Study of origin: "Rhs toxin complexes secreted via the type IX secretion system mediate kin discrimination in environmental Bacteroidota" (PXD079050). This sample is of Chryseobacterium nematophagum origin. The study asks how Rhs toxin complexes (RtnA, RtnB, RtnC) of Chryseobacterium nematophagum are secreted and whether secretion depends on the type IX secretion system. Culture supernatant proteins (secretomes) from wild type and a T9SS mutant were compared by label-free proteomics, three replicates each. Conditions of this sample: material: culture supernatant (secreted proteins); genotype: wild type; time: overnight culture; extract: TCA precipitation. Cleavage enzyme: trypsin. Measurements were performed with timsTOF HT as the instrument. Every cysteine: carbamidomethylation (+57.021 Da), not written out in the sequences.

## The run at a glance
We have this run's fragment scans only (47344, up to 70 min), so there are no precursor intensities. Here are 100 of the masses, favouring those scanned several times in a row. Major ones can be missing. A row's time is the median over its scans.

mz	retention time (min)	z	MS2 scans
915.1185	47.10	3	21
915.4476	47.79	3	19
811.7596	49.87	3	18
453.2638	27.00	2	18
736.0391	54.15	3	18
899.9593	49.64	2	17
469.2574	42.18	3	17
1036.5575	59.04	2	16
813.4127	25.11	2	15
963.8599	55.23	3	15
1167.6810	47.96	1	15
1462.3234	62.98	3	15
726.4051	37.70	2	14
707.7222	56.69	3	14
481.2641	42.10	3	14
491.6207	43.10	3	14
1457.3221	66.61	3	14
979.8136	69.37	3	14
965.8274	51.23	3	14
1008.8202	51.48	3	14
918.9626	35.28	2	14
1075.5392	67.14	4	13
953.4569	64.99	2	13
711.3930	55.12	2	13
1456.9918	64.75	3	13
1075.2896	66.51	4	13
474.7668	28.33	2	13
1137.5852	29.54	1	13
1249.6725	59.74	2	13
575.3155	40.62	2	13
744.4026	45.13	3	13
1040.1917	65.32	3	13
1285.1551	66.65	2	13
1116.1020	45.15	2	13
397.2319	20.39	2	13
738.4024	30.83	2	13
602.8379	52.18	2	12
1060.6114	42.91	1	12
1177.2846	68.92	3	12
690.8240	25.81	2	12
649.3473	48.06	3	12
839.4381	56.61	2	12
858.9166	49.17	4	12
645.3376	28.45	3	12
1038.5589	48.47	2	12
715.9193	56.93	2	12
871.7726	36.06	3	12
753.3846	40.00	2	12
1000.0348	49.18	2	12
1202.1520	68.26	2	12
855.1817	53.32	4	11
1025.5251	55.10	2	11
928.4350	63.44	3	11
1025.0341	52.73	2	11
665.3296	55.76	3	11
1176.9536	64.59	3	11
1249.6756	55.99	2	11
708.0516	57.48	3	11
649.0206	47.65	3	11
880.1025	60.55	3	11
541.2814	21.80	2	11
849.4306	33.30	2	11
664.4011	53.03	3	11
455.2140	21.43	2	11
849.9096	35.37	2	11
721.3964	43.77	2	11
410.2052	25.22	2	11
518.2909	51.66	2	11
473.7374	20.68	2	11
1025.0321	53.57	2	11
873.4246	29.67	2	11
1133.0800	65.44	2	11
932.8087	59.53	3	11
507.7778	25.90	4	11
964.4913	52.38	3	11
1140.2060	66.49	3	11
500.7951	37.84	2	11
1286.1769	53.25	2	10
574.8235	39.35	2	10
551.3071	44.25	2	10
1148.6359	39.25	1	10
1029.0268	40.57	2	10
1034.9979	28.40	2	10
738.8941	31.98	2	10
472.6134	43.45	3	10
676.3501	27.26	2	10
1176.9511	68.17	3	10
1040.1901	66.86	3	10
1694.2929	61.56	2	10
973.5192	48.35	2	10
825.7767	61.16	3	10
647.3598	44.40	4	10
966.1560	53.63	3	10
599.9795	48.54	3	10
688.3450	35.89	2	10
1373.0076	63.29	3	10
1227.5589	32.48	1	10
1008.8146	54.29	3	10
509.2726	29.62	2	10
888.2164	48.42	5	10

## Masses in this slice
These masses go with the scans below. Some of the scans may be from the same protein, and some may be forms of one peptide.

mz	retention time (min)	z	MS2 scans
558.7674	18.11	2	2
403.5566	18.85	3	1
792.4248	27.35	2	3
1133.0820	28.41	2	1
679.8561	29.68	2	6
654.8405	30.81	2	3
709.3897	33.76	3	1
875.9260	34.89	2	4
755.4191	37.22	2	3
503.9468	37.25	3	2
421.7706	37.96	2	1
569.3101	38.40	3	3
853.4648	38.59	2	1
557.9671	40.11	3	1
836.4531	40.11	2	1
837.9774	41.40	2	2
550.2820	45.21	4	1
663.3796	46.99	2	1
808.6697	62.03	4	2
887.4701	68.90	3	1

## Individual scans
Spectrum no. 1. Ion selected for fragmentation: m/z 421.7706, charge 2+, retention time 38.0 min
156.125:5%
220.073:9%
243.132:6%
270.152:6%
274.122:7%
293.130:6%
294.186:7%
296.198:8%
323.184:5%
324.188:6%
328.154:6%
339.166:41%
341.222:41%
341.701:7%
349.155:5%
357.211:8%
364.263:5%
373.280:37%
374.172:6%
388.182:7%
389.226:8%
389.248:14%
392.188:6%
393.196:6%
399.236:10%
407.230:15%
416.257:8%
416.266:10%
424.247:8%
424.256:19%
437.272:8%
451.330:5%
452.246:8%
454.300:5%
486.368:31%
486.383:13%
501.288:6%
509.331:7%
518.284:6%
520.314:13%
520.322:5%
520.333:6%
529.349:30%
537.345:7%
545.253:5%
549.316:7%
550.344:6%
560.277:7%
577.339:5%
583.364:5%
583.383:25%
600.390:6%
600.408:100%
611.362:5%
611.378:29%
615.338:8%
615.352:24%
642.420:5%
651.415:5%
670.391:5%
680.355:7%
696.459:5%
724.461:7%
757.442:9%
Best match: ELNIILK
P(correct): 45%
Also possible: ELNLLIK, probability 45%
Protein: Translation initiation factor IF-2 (infB, A0A3M7LEB2)
Interpreted peaks (first sequence): 600.41 (y5); 339.17 (b3-H2O); 373.28 (y3); 486.37 (y4); 583.38 (y5-NH3); 452.25 (b4-H2O); 243.13 (b2); 454.30 (LNII internal); 696.46 (y6-NH3)

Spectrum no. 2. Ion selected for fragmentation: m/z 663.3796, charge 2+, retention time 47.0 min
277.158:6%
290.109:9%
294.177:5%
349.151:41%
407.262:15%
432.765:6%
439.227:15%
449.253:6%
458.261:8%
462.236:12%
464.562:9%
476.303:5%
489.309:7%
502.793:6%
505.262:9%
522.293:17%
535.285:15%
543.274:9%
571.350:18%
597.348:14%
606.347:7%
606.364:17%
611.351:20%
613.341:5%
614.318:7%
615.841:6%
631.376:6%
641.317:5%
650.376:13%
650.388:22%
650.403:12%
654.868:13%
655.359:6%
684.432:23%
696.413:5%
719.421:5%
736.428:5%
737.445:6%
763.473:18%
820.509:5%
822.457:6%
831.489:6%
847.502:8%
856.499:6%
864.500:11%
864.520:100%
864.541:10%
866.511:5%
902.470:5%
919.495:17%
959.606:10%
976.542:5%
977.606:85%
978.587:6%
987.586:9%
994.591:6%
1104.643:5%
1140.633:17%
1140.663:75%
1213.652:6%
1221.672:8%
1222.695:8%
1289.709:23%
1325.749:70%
Best match: NAYLTIKDLFK
P(correct): 99%
Protein: Noncanonical pyrimidine nucleotidase, YjjG family (D1632_00875, A0A3M7LG59)
Interpreted peaks: 864.52 (y7); 977.61 (y8); 1140.66 (y9); 1325.75 (parent); 349.15 (b3); 650.39 (y5); 763.47 (y6); 522.29 (y4); 919.50 (b8); 407.26 (y3); 597.35 (y10-H2O^2+); 654.87 (parent-NH3^2+); 462.24 (b4); 505.26 (y4-NH3); 847.50 (y7-NH3); 458.26 (TIKD internal); 489.31 (y8^2+); 277.16 (y2-NH3); 432.77 (y7^2+); 902.47 (b8-NH3)

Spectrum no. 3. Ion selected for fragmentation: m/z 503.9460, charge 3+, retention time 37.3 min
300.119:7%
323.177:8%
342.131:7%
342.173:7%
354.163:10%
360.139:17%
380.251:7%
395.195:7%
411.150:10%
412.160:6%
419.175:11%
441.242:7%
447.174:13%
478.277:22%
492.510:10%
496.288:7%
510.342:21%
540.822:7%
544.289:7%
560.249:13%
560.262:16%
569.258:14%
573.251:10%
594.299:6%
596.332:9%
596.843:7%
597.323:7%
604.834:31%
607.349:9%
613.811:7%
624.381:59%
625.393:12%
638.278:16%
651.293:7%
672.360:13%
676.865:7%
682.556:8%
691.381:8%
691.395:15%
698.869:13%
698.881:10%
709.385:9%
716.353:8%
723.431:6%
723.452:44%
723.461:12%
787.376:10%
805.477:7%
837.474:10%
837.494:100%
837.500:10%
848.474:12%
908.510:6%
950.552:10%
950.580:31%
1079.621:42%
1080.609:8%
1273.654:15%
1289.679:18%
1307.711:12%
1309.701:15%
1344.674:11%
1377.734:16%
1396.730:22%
Best match: LSTEEINVNILHK
P(correct): 99%
Protein: Translation initiation factor IF-2 (infB, A0A3M7LEB2)
Interpreted peaks: 837.49 (y7); 624.38 (y5); 723.45 (y6); 1079.62 (y9); 604.83 (y10^2+); 950.58 (y8); 1396.73 (y12); 478.28 (NILH internal); 510.34 (y4); 360.14 (TEE internal); 560.26 (b5); 1309.70 (y11); 447.17 (STEE internal); 698.88 (y12^2+); 787.38 (b7); 607.35 (y5-NH3); 596.33 (y10-NH3^2+); 441.24 (INVN internal); 342.13 (TEE-H2O internal)

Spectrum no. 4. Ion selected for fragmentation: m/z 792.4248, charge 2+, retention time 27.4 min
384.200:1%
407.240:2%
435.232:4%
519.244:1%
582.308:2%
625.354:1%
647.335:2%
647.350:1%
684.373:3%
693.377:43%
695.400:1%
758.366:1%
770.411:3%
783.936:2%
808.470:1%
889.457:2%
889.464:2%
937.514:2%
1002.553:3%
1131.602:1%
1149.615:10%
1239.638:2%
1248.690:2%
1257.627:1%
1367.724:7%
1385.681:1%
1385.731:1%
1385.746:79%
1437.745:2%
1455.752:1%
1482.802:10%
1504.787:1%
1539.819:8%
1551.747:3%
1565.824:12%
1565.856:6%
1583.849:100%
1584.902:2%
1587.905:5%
Best match: none found

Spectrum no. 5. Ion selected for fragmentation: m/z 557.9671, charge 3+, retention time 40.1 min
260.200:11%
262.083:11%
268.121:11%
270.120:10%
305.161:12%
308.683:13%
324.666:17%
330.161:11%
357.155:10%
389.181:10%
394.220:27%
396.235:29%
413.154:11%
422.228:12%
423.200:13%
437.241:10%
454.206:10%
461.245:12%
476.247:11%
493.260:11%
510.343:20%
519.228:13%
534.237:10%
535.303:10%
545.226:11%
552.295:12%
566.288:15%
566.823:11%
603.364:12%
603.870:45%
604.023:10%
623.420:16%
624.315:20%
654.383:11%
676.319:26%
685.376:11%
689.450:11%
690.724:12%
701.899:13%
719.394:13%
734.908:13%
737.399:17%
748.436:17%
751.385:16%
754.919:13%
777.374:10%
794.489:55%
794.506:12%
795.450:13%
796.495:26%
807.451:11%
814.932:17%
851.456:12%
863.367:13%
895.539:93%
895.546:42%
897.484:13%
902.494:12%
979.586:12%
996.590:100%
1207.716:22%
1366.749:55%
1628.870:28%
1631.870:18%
Best match: FGTCPITTGNLHILK
P(correct): 99%
Protein: N-acetylmuramoyl-L-alanine amidase (D1632_06280, A0A3M7LB26)
Interpreted peaks: 996.59 (y9); 895.54 (y8); 1366.75 (y12); 794.49 (y7); 603.87 (y11^2+); 676.32 (b6); 510.34 (y4); 623.42 (y5); 552.30 (parent-NH3^3+); 545.23 (b5-H2O); 260.20 (y2); 777.37 (b7)

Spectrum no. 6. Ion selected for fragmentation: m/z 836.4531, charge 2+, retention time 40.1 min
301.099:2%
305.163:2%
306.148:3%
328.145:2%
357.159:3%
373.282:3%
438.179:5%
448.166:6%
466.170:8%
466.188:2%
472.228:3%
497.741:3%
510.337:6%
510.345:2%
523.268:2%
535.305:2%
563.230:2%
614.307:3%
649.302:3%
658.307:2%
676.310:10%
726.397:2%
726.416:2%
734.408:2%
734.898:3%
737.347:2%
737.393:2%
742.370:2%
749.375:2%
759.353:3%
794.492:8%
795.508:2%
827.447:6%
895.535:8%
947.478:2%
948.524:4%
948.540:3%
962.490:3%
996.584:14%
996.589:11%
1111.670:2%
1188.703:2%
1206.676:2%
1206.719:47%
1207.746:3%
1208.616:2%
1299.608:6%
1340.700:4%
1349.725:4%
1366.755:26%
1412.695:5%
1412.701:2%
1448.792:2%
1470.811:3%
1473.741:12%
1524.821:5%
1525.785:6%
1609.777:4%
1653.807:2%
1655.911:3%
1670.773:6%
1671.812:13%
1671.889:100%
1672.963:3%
Same neutral mass as scan 5, at another charge and at about the same time. Recurring here: scan 5's b6, y4, y7, y8, y9 and y12.
Best match: FGTCPITTGNLHILK
P(correct): 99%
Protein: N-acetylmuramoyl-L-alanine amidase (D1632_06280, A0A3M7LB26)
Interpreted peaks: 1671.89 (parent); 1206.72 (y11); 1366.76 (y12); 996.58 (y9); 676.31 (b6); 794.49 (y7); 895.54 (y8); 466.17 (b4); 510.34 (y4); 448.17 (b4-H2O); 1525.79 (b14); 827.45 (parent-H2O^2+); 1299.61 (b12); 1524.82 (y14); 438.18 (a4); 1349.73 (y12-NH3); 759.35 (b7-H2O); 373.28 (y3); 306.15 (b3); 658.31 (b6-H2O); 563.23 (b5); 1188.70 (y11-H2O); 734.41 (y13^2+); 1412.70 (b13)

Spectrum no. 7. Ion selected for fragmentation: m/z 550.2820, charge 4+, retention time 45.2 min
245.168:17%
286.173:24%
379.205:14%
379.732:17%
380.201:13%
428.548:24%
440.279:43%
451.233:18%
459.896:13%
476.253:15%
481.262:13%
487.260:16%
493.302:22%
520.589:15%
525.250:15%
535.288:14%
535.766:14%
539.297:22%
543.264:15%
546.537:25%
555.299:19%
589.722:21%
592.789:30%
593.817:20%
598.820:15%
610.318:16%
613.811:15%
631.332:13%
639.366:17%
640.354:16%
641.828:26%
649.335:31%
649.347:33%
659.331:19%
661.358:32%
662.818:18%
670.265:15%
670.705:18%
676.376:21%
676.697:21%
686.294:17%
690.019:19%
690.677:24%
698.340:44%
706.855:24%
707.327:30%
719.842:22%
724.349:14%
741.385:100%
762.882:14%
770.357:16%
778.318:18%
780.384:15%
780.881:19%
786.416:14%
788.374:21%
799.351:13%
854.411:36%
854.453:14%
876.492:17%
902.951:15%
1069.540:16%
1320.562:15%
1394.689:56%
Best match: IQHIFFDLDNTIWDHRK
P(correct): 99%
Protein: Noncanonical pyrimidine nucleotidase, YjjG family (D1632_00875, A0A3M7LG59)
Interpreted peaks: 741.39 (y5); 1394.69 (y11-H2O); 698.34 (y11-NH3^2+); 440.28 (y3); 649.34 (y10^2+); 592.79 (y9^2+); 706.86 (y11^2+); 780.88 (y12^2+ 13C); 555.30 (y4); 451.23 (b7^2+); 639.37 (b5); 1069.54 (y8); 780.38 (y12^2+); 520.59 (y12^3+); 535.29 (y8^2+); 724.35 (y5-NH3); 854.45 (y6); 379.21 (b3); 786.42 (b6)

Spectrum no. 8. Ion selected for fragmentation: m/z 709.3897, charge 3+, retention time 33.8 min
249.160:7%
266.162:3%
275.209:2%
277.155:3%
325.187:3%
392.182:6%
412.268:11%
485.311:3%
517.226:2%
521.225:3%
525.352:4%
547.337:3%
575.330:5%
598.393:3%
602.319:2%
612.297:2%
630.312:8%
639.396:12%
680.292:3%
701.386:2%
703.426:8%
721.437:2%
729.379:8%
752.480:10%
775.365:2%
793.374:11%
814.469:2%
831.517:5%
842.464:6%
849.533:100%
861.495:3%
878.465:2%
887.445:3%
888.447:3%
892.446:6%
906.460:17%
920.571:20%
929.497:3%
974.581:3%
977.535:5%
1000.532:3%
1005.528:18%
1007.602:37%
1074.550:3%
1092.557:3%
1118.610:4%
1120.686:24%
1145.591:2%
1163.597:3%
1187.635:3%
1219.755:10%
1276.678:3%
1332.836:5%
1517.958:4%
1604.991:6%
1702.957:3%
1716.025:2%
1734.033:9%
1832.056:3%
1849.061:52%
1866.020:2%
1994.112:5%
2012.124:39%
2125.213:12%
Best match: none found
Several fragments fit a peptide of similar m/z: IYDESGKLVLSAPLNIHKK (3+, m/z 709.07): 275.21 (y2); 277.16 (b2); 392.18 (b3); 412.27 (y3); 521.23 (b4); 525.35 (y4); 639.40 (y5); 752.48 (y6); 793.37 (b7); 849.53 (y7); 906.46 (b8); 920.57 (y8); 1005.53 (b9); 1007.60 (y9); 1118.61 (b10); 1120.69 (y10); 1219.76 (y11); 1276.68 (b12); 1332.84 (y12); 1517.96 (y14); 1604.99 (y15); 1734.03 (y16); 1849.06 (y17); 2012.12 (y18)

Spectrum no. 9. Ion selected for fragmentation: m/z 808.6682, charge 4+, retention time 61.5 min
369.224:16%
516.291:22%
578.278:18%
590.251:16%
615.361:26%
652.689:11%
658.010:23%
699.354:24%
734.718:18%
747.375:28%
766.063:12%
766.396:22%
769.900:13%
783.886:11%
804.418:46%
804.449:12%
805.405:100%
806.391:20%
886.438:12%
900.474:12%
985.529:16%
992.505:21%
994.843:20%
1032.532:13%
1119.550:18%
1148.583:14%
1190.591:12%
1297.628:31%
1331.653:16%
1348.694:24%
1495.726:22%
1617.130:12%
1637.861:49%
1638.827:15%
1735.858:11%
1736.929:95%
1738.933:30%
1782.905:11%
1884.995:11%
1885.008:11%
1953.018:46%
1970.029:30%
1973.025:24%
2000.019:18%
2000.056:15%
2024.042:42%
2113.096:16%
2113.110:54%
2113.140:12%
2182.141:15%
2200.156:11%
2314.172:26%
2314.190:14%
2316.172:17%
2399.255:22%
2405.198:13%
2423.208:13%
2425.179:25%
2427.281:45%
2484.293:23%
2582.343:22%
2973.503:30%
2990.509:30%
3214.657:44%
Best match: unidentified

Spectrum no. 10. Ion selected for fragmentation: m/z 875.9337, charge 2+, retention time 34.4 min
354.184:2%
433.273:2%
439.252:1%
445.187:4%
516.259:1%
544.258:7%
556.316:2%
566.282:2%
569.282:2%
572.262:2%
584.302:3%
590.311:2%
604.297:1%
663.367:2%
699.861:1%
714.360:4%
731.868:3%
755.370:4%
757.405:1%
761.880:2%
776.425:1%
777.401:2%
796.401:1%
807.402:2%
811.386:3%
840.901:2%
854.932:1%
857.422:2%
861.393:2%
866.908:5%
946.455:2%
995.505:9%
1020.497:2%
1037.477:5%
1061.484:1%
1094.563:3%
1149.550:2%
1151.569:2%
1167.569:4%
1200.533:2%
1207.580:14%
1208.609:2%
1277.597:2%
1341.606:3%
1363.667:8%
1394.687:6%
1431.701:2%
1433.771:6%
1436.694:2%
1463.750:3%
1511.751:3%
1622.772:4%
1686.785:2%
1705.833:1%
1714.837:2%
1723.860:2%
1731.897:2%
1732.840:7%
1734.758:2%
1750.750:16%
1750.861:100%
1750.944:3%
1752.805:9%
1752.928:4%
Best match: STEPEIVPAPEPVEEK
P(correct): 50%
Protein: Translation initiation factor IF-2 (infB, A0A3M7LEB2), if the peptide is right
Interpreted peaks: 995.51 (y9); 1433.77 (y13); 1094.56 (y10); 584.30 (y5-NH3)

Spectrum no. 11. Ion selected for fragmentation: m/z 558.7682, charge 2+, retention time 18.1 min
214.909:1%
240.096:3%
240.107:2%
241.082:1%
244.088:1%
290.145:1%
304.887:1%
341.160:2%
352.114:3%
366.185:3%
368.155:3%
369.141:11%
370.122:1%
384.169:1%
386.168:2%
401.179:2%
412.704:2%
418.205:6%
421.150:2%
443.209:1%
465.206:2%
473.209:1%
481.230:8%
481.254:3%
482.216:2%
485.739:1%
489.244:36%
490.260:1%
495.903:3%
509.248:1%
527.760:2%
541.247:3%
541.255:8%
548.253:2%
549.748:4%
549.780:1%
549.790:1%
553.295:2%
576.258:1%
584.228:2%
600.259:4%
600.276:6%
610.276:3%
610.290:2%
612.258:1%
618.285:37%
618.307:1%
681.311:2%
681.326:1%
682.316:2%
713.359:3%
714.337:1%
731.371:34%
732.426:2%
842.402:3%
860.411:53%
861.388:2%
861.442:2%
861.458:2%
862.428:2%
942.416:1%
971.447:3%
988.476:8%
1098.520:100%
Best match: QQELEAQDR
P(correct): 99%
Protein: Translation initiation factor IF-2 (infB, A0A3M7LEB2)
Interpreted peaks: 860.41 (y7); 618.29 (y5); 489.24 (y4); 731.37 (y6); 369.14 (b3-NH3); 988.48 (y8); 600.28 (y5-H2O); 418.21 (y3); 713.36 (y6-H2O); 971.45 (y8-NH3); 368.16 (b3-H2O); 842.40 (y7-H2O); 240.10 (b2-NH3); 366.19 (y6^2+); 682.32 (b6-NH3); 482.22 (b4-NH3); 401.18 (y3-NH3); 610.29 (b5-H2O); 386.17 (b3); 290.15 (y2); 485.74 (y8-H2O^2+); 714.34 (y6-NH3); 942.42 (b8); 681.33 (b6-H2O)

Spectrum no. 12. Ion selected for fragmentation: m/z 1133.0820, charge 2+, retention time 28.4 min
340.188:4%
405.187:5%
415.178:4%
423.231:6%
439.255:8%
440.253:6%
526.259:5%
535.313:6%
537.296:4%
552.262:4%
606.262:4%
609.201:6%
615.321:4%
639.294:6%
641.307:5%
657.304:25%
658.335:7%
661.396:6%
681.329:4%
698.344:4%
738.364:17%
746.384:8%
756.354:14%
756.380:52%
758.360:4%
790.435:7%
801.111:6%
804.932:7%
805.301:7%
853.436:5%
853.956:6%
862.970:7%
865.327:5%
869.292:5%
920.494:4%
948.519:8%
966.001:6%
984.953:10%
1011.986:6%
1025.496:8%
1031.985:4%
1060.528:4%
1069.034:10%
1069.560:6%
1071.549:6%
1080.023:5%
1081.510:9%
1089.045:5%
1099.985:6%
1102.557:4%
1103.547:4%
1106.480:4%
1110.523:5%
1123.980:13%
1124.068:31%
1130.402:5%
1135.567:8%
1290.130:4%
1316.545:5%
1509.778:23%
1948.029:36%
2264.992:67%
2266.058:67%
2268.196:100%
Best match: STEPEIVPAPEPVEEKKEEK
P(correct): 90%
Protein: Translation initiation factor IF-2 (infB, A0A3M7LEB2)
Interpreted peaks: 756.38 (b7); 1948.03 (y17); 1124.07 (parent-H2O^2+); 657.30 (b6); 1509.78 (y13); 738.36 (b7-H2O); 746.38 (y13-H2O^2+); 439.26 (PEIV internal); 790.44 (y6); 804.93 (y14^2+); 966.00 (y17-NH3^2+); 639.29 (b6-H2O); 661.40 (y5); 853.44 (b8); 340.19 (PEI internal); 698.34 (y12-NH3^2+); 415.18 (b4)

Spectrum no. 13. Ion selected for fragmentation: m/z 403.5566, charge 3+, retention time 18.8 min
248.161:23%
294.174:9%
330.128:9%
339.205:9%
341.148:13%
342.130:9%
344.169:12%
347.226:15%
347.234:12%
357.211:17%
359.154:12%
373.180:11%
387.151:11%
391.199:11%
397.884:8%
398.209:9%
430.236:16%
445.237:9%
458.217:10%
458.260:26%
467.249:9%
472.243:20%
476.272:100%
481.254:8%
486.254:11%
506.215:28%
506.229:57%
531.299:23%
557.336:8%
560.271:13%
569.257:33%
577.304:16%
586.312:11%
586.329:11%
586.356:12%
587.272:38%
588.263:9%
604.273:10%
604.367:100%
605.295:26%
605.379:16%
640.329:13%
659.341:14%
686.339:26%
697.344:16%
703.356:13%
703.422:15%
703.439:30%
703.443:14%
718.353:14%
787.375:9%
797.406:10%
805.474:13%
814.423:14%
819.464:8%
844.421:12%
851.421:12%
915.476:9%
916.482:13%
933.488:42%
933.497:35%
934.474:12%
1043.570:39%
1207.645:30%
Best match: FKDDVKEVTK
P(correct): 99%
Protein: Translation initiation factor IF-2 (infB, A0A3M7LEB2)
Interpreted peaks: 604.37 (y5); 476.27 (y4); 506.23 (b4); 933.49 (y8); 1043.57 (y9-H2O); 703.44 (y6); 605.30 (b5); 458.26 (y4-H2O); 531.30 (y9^2+); 248.16 (y2); 472.24 (b8-H2O^2+); 577.30 (a5); 347.23 (y3); 586.36 (y5-H2O); 844.42 (b7-H2O); 391.20 (b3); 588.26 (b5-NH3); 915.48 (y8-H2O); 294.17 (y5-NH3^2+); 467.25 (y8^2+); 330.13 (DDV internal); 397.88 (parent-NH3^3+); 481.25 (b8^2+)

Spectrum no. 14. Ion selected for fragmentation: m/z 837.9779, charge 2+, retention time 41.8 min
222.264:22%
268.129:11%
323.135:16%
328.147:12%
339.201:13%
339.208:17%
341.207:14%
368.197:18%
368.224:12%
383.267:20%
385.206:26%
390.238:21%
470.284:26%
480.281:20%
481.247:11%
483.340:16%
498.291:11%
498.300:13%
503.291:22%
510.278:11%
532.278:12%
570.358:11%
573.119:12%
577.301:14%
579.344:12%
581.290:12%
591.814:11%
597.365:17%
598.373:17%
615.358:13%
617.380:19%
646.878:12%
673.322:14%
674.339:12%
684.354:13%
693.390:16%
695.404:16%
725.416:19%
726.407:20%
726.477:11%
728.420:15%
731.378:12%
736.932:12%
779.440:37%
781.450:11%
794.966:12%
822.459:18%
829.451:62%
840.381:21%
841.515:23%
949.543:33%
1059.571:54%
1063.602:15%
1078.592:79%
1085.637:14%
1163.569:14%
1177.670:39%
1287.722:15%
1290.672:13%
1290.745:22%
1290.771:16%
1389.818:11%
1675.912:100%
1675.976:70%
Best match: SPTVLVELGYINNKK
P(correct): 99%
Protein: N-acetylmuramoyl-L-alanine amidase (D1632_06280, A0A3M7LB26)
Interpreted peaks: 1078.59 (y9); 829.45 (parent-NH3^2+); 1059.57 (b10); 1177.67 (y10); 779.44 (y6); 949.54 (y8); 385.21 (b4); 1290.75 (y11); 503.29 (y4); 726.41 (b7); 480.28 (b5-H2O); 597.37 (b6); 695.40 (y12^2+); 736.93 (y13-H2O^2+); 579.34 (b6-H2O); 498.29 (b5); 268.13 (b3-H2O); 1389.82 (y12)

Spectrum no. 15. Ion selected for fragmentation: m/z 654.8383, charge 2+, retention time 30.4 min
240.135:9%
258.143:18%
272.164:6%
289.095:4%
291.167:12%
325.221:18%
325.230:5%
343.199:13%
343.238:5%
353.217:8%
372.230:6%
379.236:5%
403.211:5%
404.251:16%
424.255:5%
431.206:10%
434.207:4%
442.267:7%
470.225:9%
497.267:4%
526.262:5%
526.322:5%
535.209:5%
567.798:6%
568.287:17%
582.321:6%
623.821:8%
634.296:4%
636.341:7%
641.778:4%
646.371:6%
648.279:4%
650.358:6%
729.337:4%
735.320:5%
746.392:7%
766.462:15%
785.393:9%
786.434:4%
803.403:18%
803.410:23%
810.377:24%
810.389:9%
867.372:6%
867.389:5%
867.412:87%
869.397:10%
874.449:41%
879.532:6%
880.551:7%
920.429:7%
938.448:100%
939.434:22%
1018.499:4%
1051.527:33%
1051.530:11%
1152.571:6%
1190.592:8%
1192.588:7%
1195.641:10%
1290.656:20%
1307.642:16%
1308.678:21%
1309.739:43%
Best match: VGTIAGCM[Oxidation]VLSGK
P(correct): 99%
Protein: Translation initiation factor IF-2 (infB, A0A3M7LEB2)
Interpreted peaks: 938.45 (y9); 867.41 (y8); 874.45 (y9-CH4SO); 1051.53 (y10); 803.41 (y8-CH4SO); 258.14 (b3); 568.29 (y11-NH3^2+); 404.25 (y4); 343.20 (GTIA internal); 291.17 (y3); 810.39 (y7); 240.14 (b3-H2O); 353.22 (b4-H2O); 1192.59 (y12-NH3); 920.43 (y9-H2O); 442.27 (b5); 746.39 (y7-CH4SO); 650.36 (y6); 1152.57 (y11); 424.26 (b5-H2O); 526.26 (y10^2+); 289.10 (AGC internal); 1018.50 (b10); 434.21 (y8^2+)

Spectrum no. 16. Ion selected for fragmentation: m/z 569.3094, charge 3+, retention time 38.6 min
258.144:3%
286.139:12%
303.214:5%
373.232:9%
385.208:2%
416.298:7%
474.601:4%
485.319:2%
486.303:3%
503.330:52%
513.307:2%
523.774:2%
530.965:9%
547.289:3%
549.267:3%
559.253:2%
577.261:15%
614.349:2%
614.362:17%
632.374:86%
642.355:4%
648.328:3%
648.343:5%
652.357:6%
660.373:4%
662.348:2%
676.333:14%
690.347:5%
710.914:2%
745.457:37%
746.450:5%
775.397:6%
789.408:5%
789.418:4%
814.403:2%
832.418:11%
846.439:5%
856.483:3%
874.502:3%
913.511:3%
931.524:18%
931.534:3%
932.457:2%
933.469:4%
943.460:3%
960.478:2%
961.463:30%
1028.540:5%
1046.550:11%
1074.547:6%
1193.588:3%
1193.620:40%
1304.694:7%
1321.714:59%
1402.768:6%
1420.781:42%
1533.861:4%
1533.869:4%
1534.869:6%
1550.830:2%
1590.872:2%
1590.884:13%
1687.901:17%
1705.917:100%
Best match: DGIVKFDGELESLKR
P(correct): 99%
Protein: Translation initiation factor IF-2 (infB, A0A3M7LEB2)
Interpreted peaks: 1705.92 (parent); 632.37 (y5); 1321.71 (y11); 503.33 (y4); 1420.78 (y12); 1193.62 (y10); 745.46 (y6); 961.46 (b9); 931.52 (y8); 614.36 (y5-H2O); 1590.88 (y14); 286.14 (b3); 832.42 (b8); 1046.55 (y9); 530.97 (y14^3+); 373.23 (y6^2+); 1304.69 (y11-NH3); 416.30 (y3); 1534.87 (y13 13C); 1074.55 (b10); 652.36 (y11-H2O^2+); 1402.77 (y12-H2O); 775.40 (b7); 303.21 (y2); 1028.54 (y9-H2O); 1533.86 (y13); 660.37 (b6); 642.36 (b6-H2O); 933.47 (a9); 943.46 (b9-H2O); 874.50 (y7); 913.51 (y8-H2O); 856.48 (y7-H2O); 486.30 (y4-NH3); 258.14 (a3); 513.31 (b5); 814.40 (b8-H2O); 523.77 (y9^2+); 485.32 (y4-H2O); 385.21 (b4)

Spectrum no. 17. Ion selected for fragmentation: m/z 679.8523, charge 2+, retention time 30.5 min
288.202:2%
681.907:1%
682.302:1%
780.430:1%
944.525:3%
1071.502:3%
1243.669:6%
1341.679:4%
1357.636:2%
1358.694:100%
Best match: DLADREEIEIR
P(correct): 90%
Protein: Translation initiation factor IF-2 (infB, A0A3M7LEB2)
Interpreted peaks: 1358.69 (parent); 1243.67 (y10); 944.53 (y7); 1071.50 (b9); 288.20 (y2); 682.30 (b6-H2O)

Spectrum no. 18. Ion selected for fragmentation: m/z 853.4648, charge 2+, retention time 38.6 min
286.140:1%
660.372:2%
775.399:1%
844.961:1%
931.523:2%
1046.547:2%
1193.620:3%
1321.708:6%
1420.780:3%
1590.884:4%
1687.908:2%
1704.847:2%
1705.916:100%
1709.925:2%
Same neutral mass as scan 16, at another charge and at about the same time. Recurring here: that scan's b6, b7, y8, y9, y10, y11, y12 and y14.
Best match: DGIVKFDGELESLKR
P(correct): 90%
Protein: Translation initiation factor IF-2 (infB, A0A3M7LEB2)
Interpreted peaks: 1705.92 (parent); 1321.71 (y11); 1590.88 (y14); 1193.62 (y10); 1420.78 (y12); 931.52 (y8); 1046.55 (y9); 660.37 (b6); 286.14 (b3); 775.40 (b7)

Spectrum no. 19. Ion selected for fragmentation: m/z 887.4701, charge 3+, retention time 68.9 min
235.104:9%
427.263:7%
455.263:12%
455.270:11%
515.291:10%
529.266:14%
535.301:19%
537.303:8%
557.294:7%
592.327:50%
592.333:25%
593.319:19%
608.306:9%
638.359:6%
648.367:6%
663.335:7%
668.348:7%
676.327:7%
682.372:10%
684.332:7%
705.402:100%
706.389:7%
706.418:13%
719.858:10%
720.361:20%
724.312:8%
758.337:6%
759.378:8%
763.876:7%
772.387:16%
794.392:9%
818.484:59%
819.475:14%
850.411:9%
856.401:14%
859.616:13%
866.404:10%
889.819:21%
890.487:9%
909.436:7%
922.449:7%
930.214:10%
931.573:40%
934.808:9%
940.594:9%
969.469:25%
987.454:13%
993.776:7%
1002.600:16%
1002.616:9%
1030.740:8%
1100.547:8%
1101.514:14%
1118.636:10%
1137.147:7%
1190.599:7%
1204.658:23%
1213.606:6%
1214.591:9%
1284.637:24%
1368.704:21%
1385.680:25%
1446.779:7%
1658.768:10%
Best match: GVGQITESDVNLATASDAIIIGFNVR
P(correct): 90%
Protein: Translation initiation factor IF-2 (infB, A0A3M7LEB2)
Interpreted peaks: 705.40 (y6); 818.48 (y7); 592.33 (y5); 931.57 (y8); 1385.68 (b14); 969.47 (b10-NH3); 1284.64 (b13); 1204.66 (y11); 535.30 (y4); 772.39 (b8); 455.26 (b5); 1658.77 (b17); 1002.62 (y9); 427.26 (a5); 1213.61 (b12); 638.36 (y12^2+)

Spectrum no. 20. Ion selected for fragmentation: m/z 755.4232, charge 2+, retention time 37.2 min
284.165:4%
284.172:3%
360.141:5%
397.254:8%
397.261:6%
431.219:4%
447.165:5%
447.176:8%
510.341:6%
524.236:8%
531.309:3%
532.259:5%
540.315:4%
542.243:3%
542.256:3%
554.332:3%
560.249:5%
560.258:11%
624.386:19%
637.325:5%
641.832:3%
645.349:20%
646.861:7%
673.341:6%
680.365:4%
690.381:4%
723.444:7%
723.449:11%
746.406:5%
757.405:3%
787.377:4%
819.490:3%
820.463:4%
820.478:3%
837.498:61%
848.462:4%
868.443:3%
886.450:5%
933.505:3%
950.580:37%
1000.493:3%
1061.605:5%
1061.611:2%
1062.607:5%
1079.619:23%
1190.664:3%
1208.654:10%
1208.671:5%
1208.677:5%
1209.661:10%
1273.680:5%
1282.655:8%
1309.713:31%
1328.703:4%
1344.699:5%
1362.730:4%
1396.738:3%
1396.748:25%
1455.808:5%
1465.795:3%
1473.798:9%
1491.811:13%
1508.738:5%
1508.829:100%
The same neutral mass as scan 3, at another charge and at about the same time. Recurring here: scan 3's y4, y5, y6, y7, y8, y9, y11 and y12.
Best match: LSTEEINVNILHK
P(correct): 99%
Protein: Translation initiation factor IF-2 (infB, A0A3M7LEB2)
Interpreted peaks: 837.50 (y7); 950.58 (y8); 1309.71 (y11); 1396.75 (y12); 1079.62 (y9); 645.35 (a6); 624.39 (y5); 723.45 (y6); 560.26 (b5); 1209.66 (b11-H2O 13C); 1208.65 (b11-H2O); 397.25 (y3); 447.18 (STEE internal); 673.34 (b6); 510.34 (y4); 1208.67 (y10); 532.26 (a5); 1062.61 (y9-NH3); 886.45 (b8); 746.41 (parent-H2O^2+); 360.14 (TEE internal); 820.46 (y7-NH3); 787.38 (b7); 284.17 (b3-H2O); 431.22 (b4); 540.32 (y9^2+); 284.17 (y2); 1000.49 (b9); 1190.66 (y10-H2O); 531.31 (y9-H2O^2+); 542.24 (b5-H2O); 868.44 (b8-H2O); 1061.61 (y9-H2O)

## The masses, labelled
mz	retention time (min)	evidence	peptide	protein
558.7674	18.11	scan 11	QQELEAQDR	infB
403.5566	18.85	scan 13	FKDDVKEVTK	infB
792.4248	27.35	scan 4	no label	-
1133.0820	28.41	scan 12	STEPEIVPAPEPVEEKKEEK	infB
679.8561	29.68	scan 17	DLADREEIEIR	infB
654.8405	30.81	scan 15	VGTIAGCM[Oxidation]VLSGK	infB
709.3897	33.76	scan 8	no label	-
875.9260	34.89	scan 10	STEPEIVPAPEPVEEK (only a guess)	infB, if the peptide is right
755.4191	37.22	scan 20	LSTEEINVNILHK	infB
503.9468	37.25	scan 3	LSTEEINVNILHK	infB
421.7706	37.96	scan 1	ELNIILK (I or L uncertain)	infB
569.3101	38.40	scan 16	DGIVKFDGELESLKR	infB
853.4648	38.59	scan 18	DGIVKFDGELESLKR	infB
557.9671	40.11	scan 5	FGTCPITTGNLHILK	N-acetylmuramoyl-L-alanine amidase (A0A3M7LB26)
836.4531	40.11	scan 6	FGTCPITTGNLHILK	N-acetylmuramoyl-L-alanine amidase (A0A3M7LB26)
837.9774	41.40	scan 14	SPTVLVELGYINNKK	N-acetylmuramoyl-L-alanine amidase (A0A3M7LB26)
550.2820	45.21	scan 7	IQHIFFDLDNTIWDHRK	Noncanonical pyrimidine nucleotidase, YjjG family (A0A3M7LG59)
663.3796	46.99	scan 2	NAYLTIKDLFK	Noncanonical pyrimidine nucleotidase, YjjG family (A0A3M7LG59)
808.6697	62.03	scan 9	no label	-
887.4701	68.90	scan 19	GVGQITESDVNLATASDAIIIGFNVR	infB

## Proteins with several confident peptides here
- Scans 1, 3, 11, 12, 13, 15, 16, 17, 18, 19 and 20: 9 peptides of Translation initiation factor IF-2 (infB, A0A3M7LEB2). These scans cover residues 107-126, 397-405, 786-792, 809-847, 854-864, 907-919 and 931-955 of its 988 residues. Scan 10 may belong here too.
- Scans 2 and 7: 2 peptides of Noncanonical pyrimidine nucleotidase, YjjG family (D1632_00875, A0A3M7LG59). These scans cover residues 3-30 of its 231 residues.
- Scans 5, 6 and 14: 2 peptides of N-acetylmuramoyl-L-alanine amidase (D1632_06280, A0A3M7LB26). These scans cover residues 136-150 and 154-168 of its 193 residues.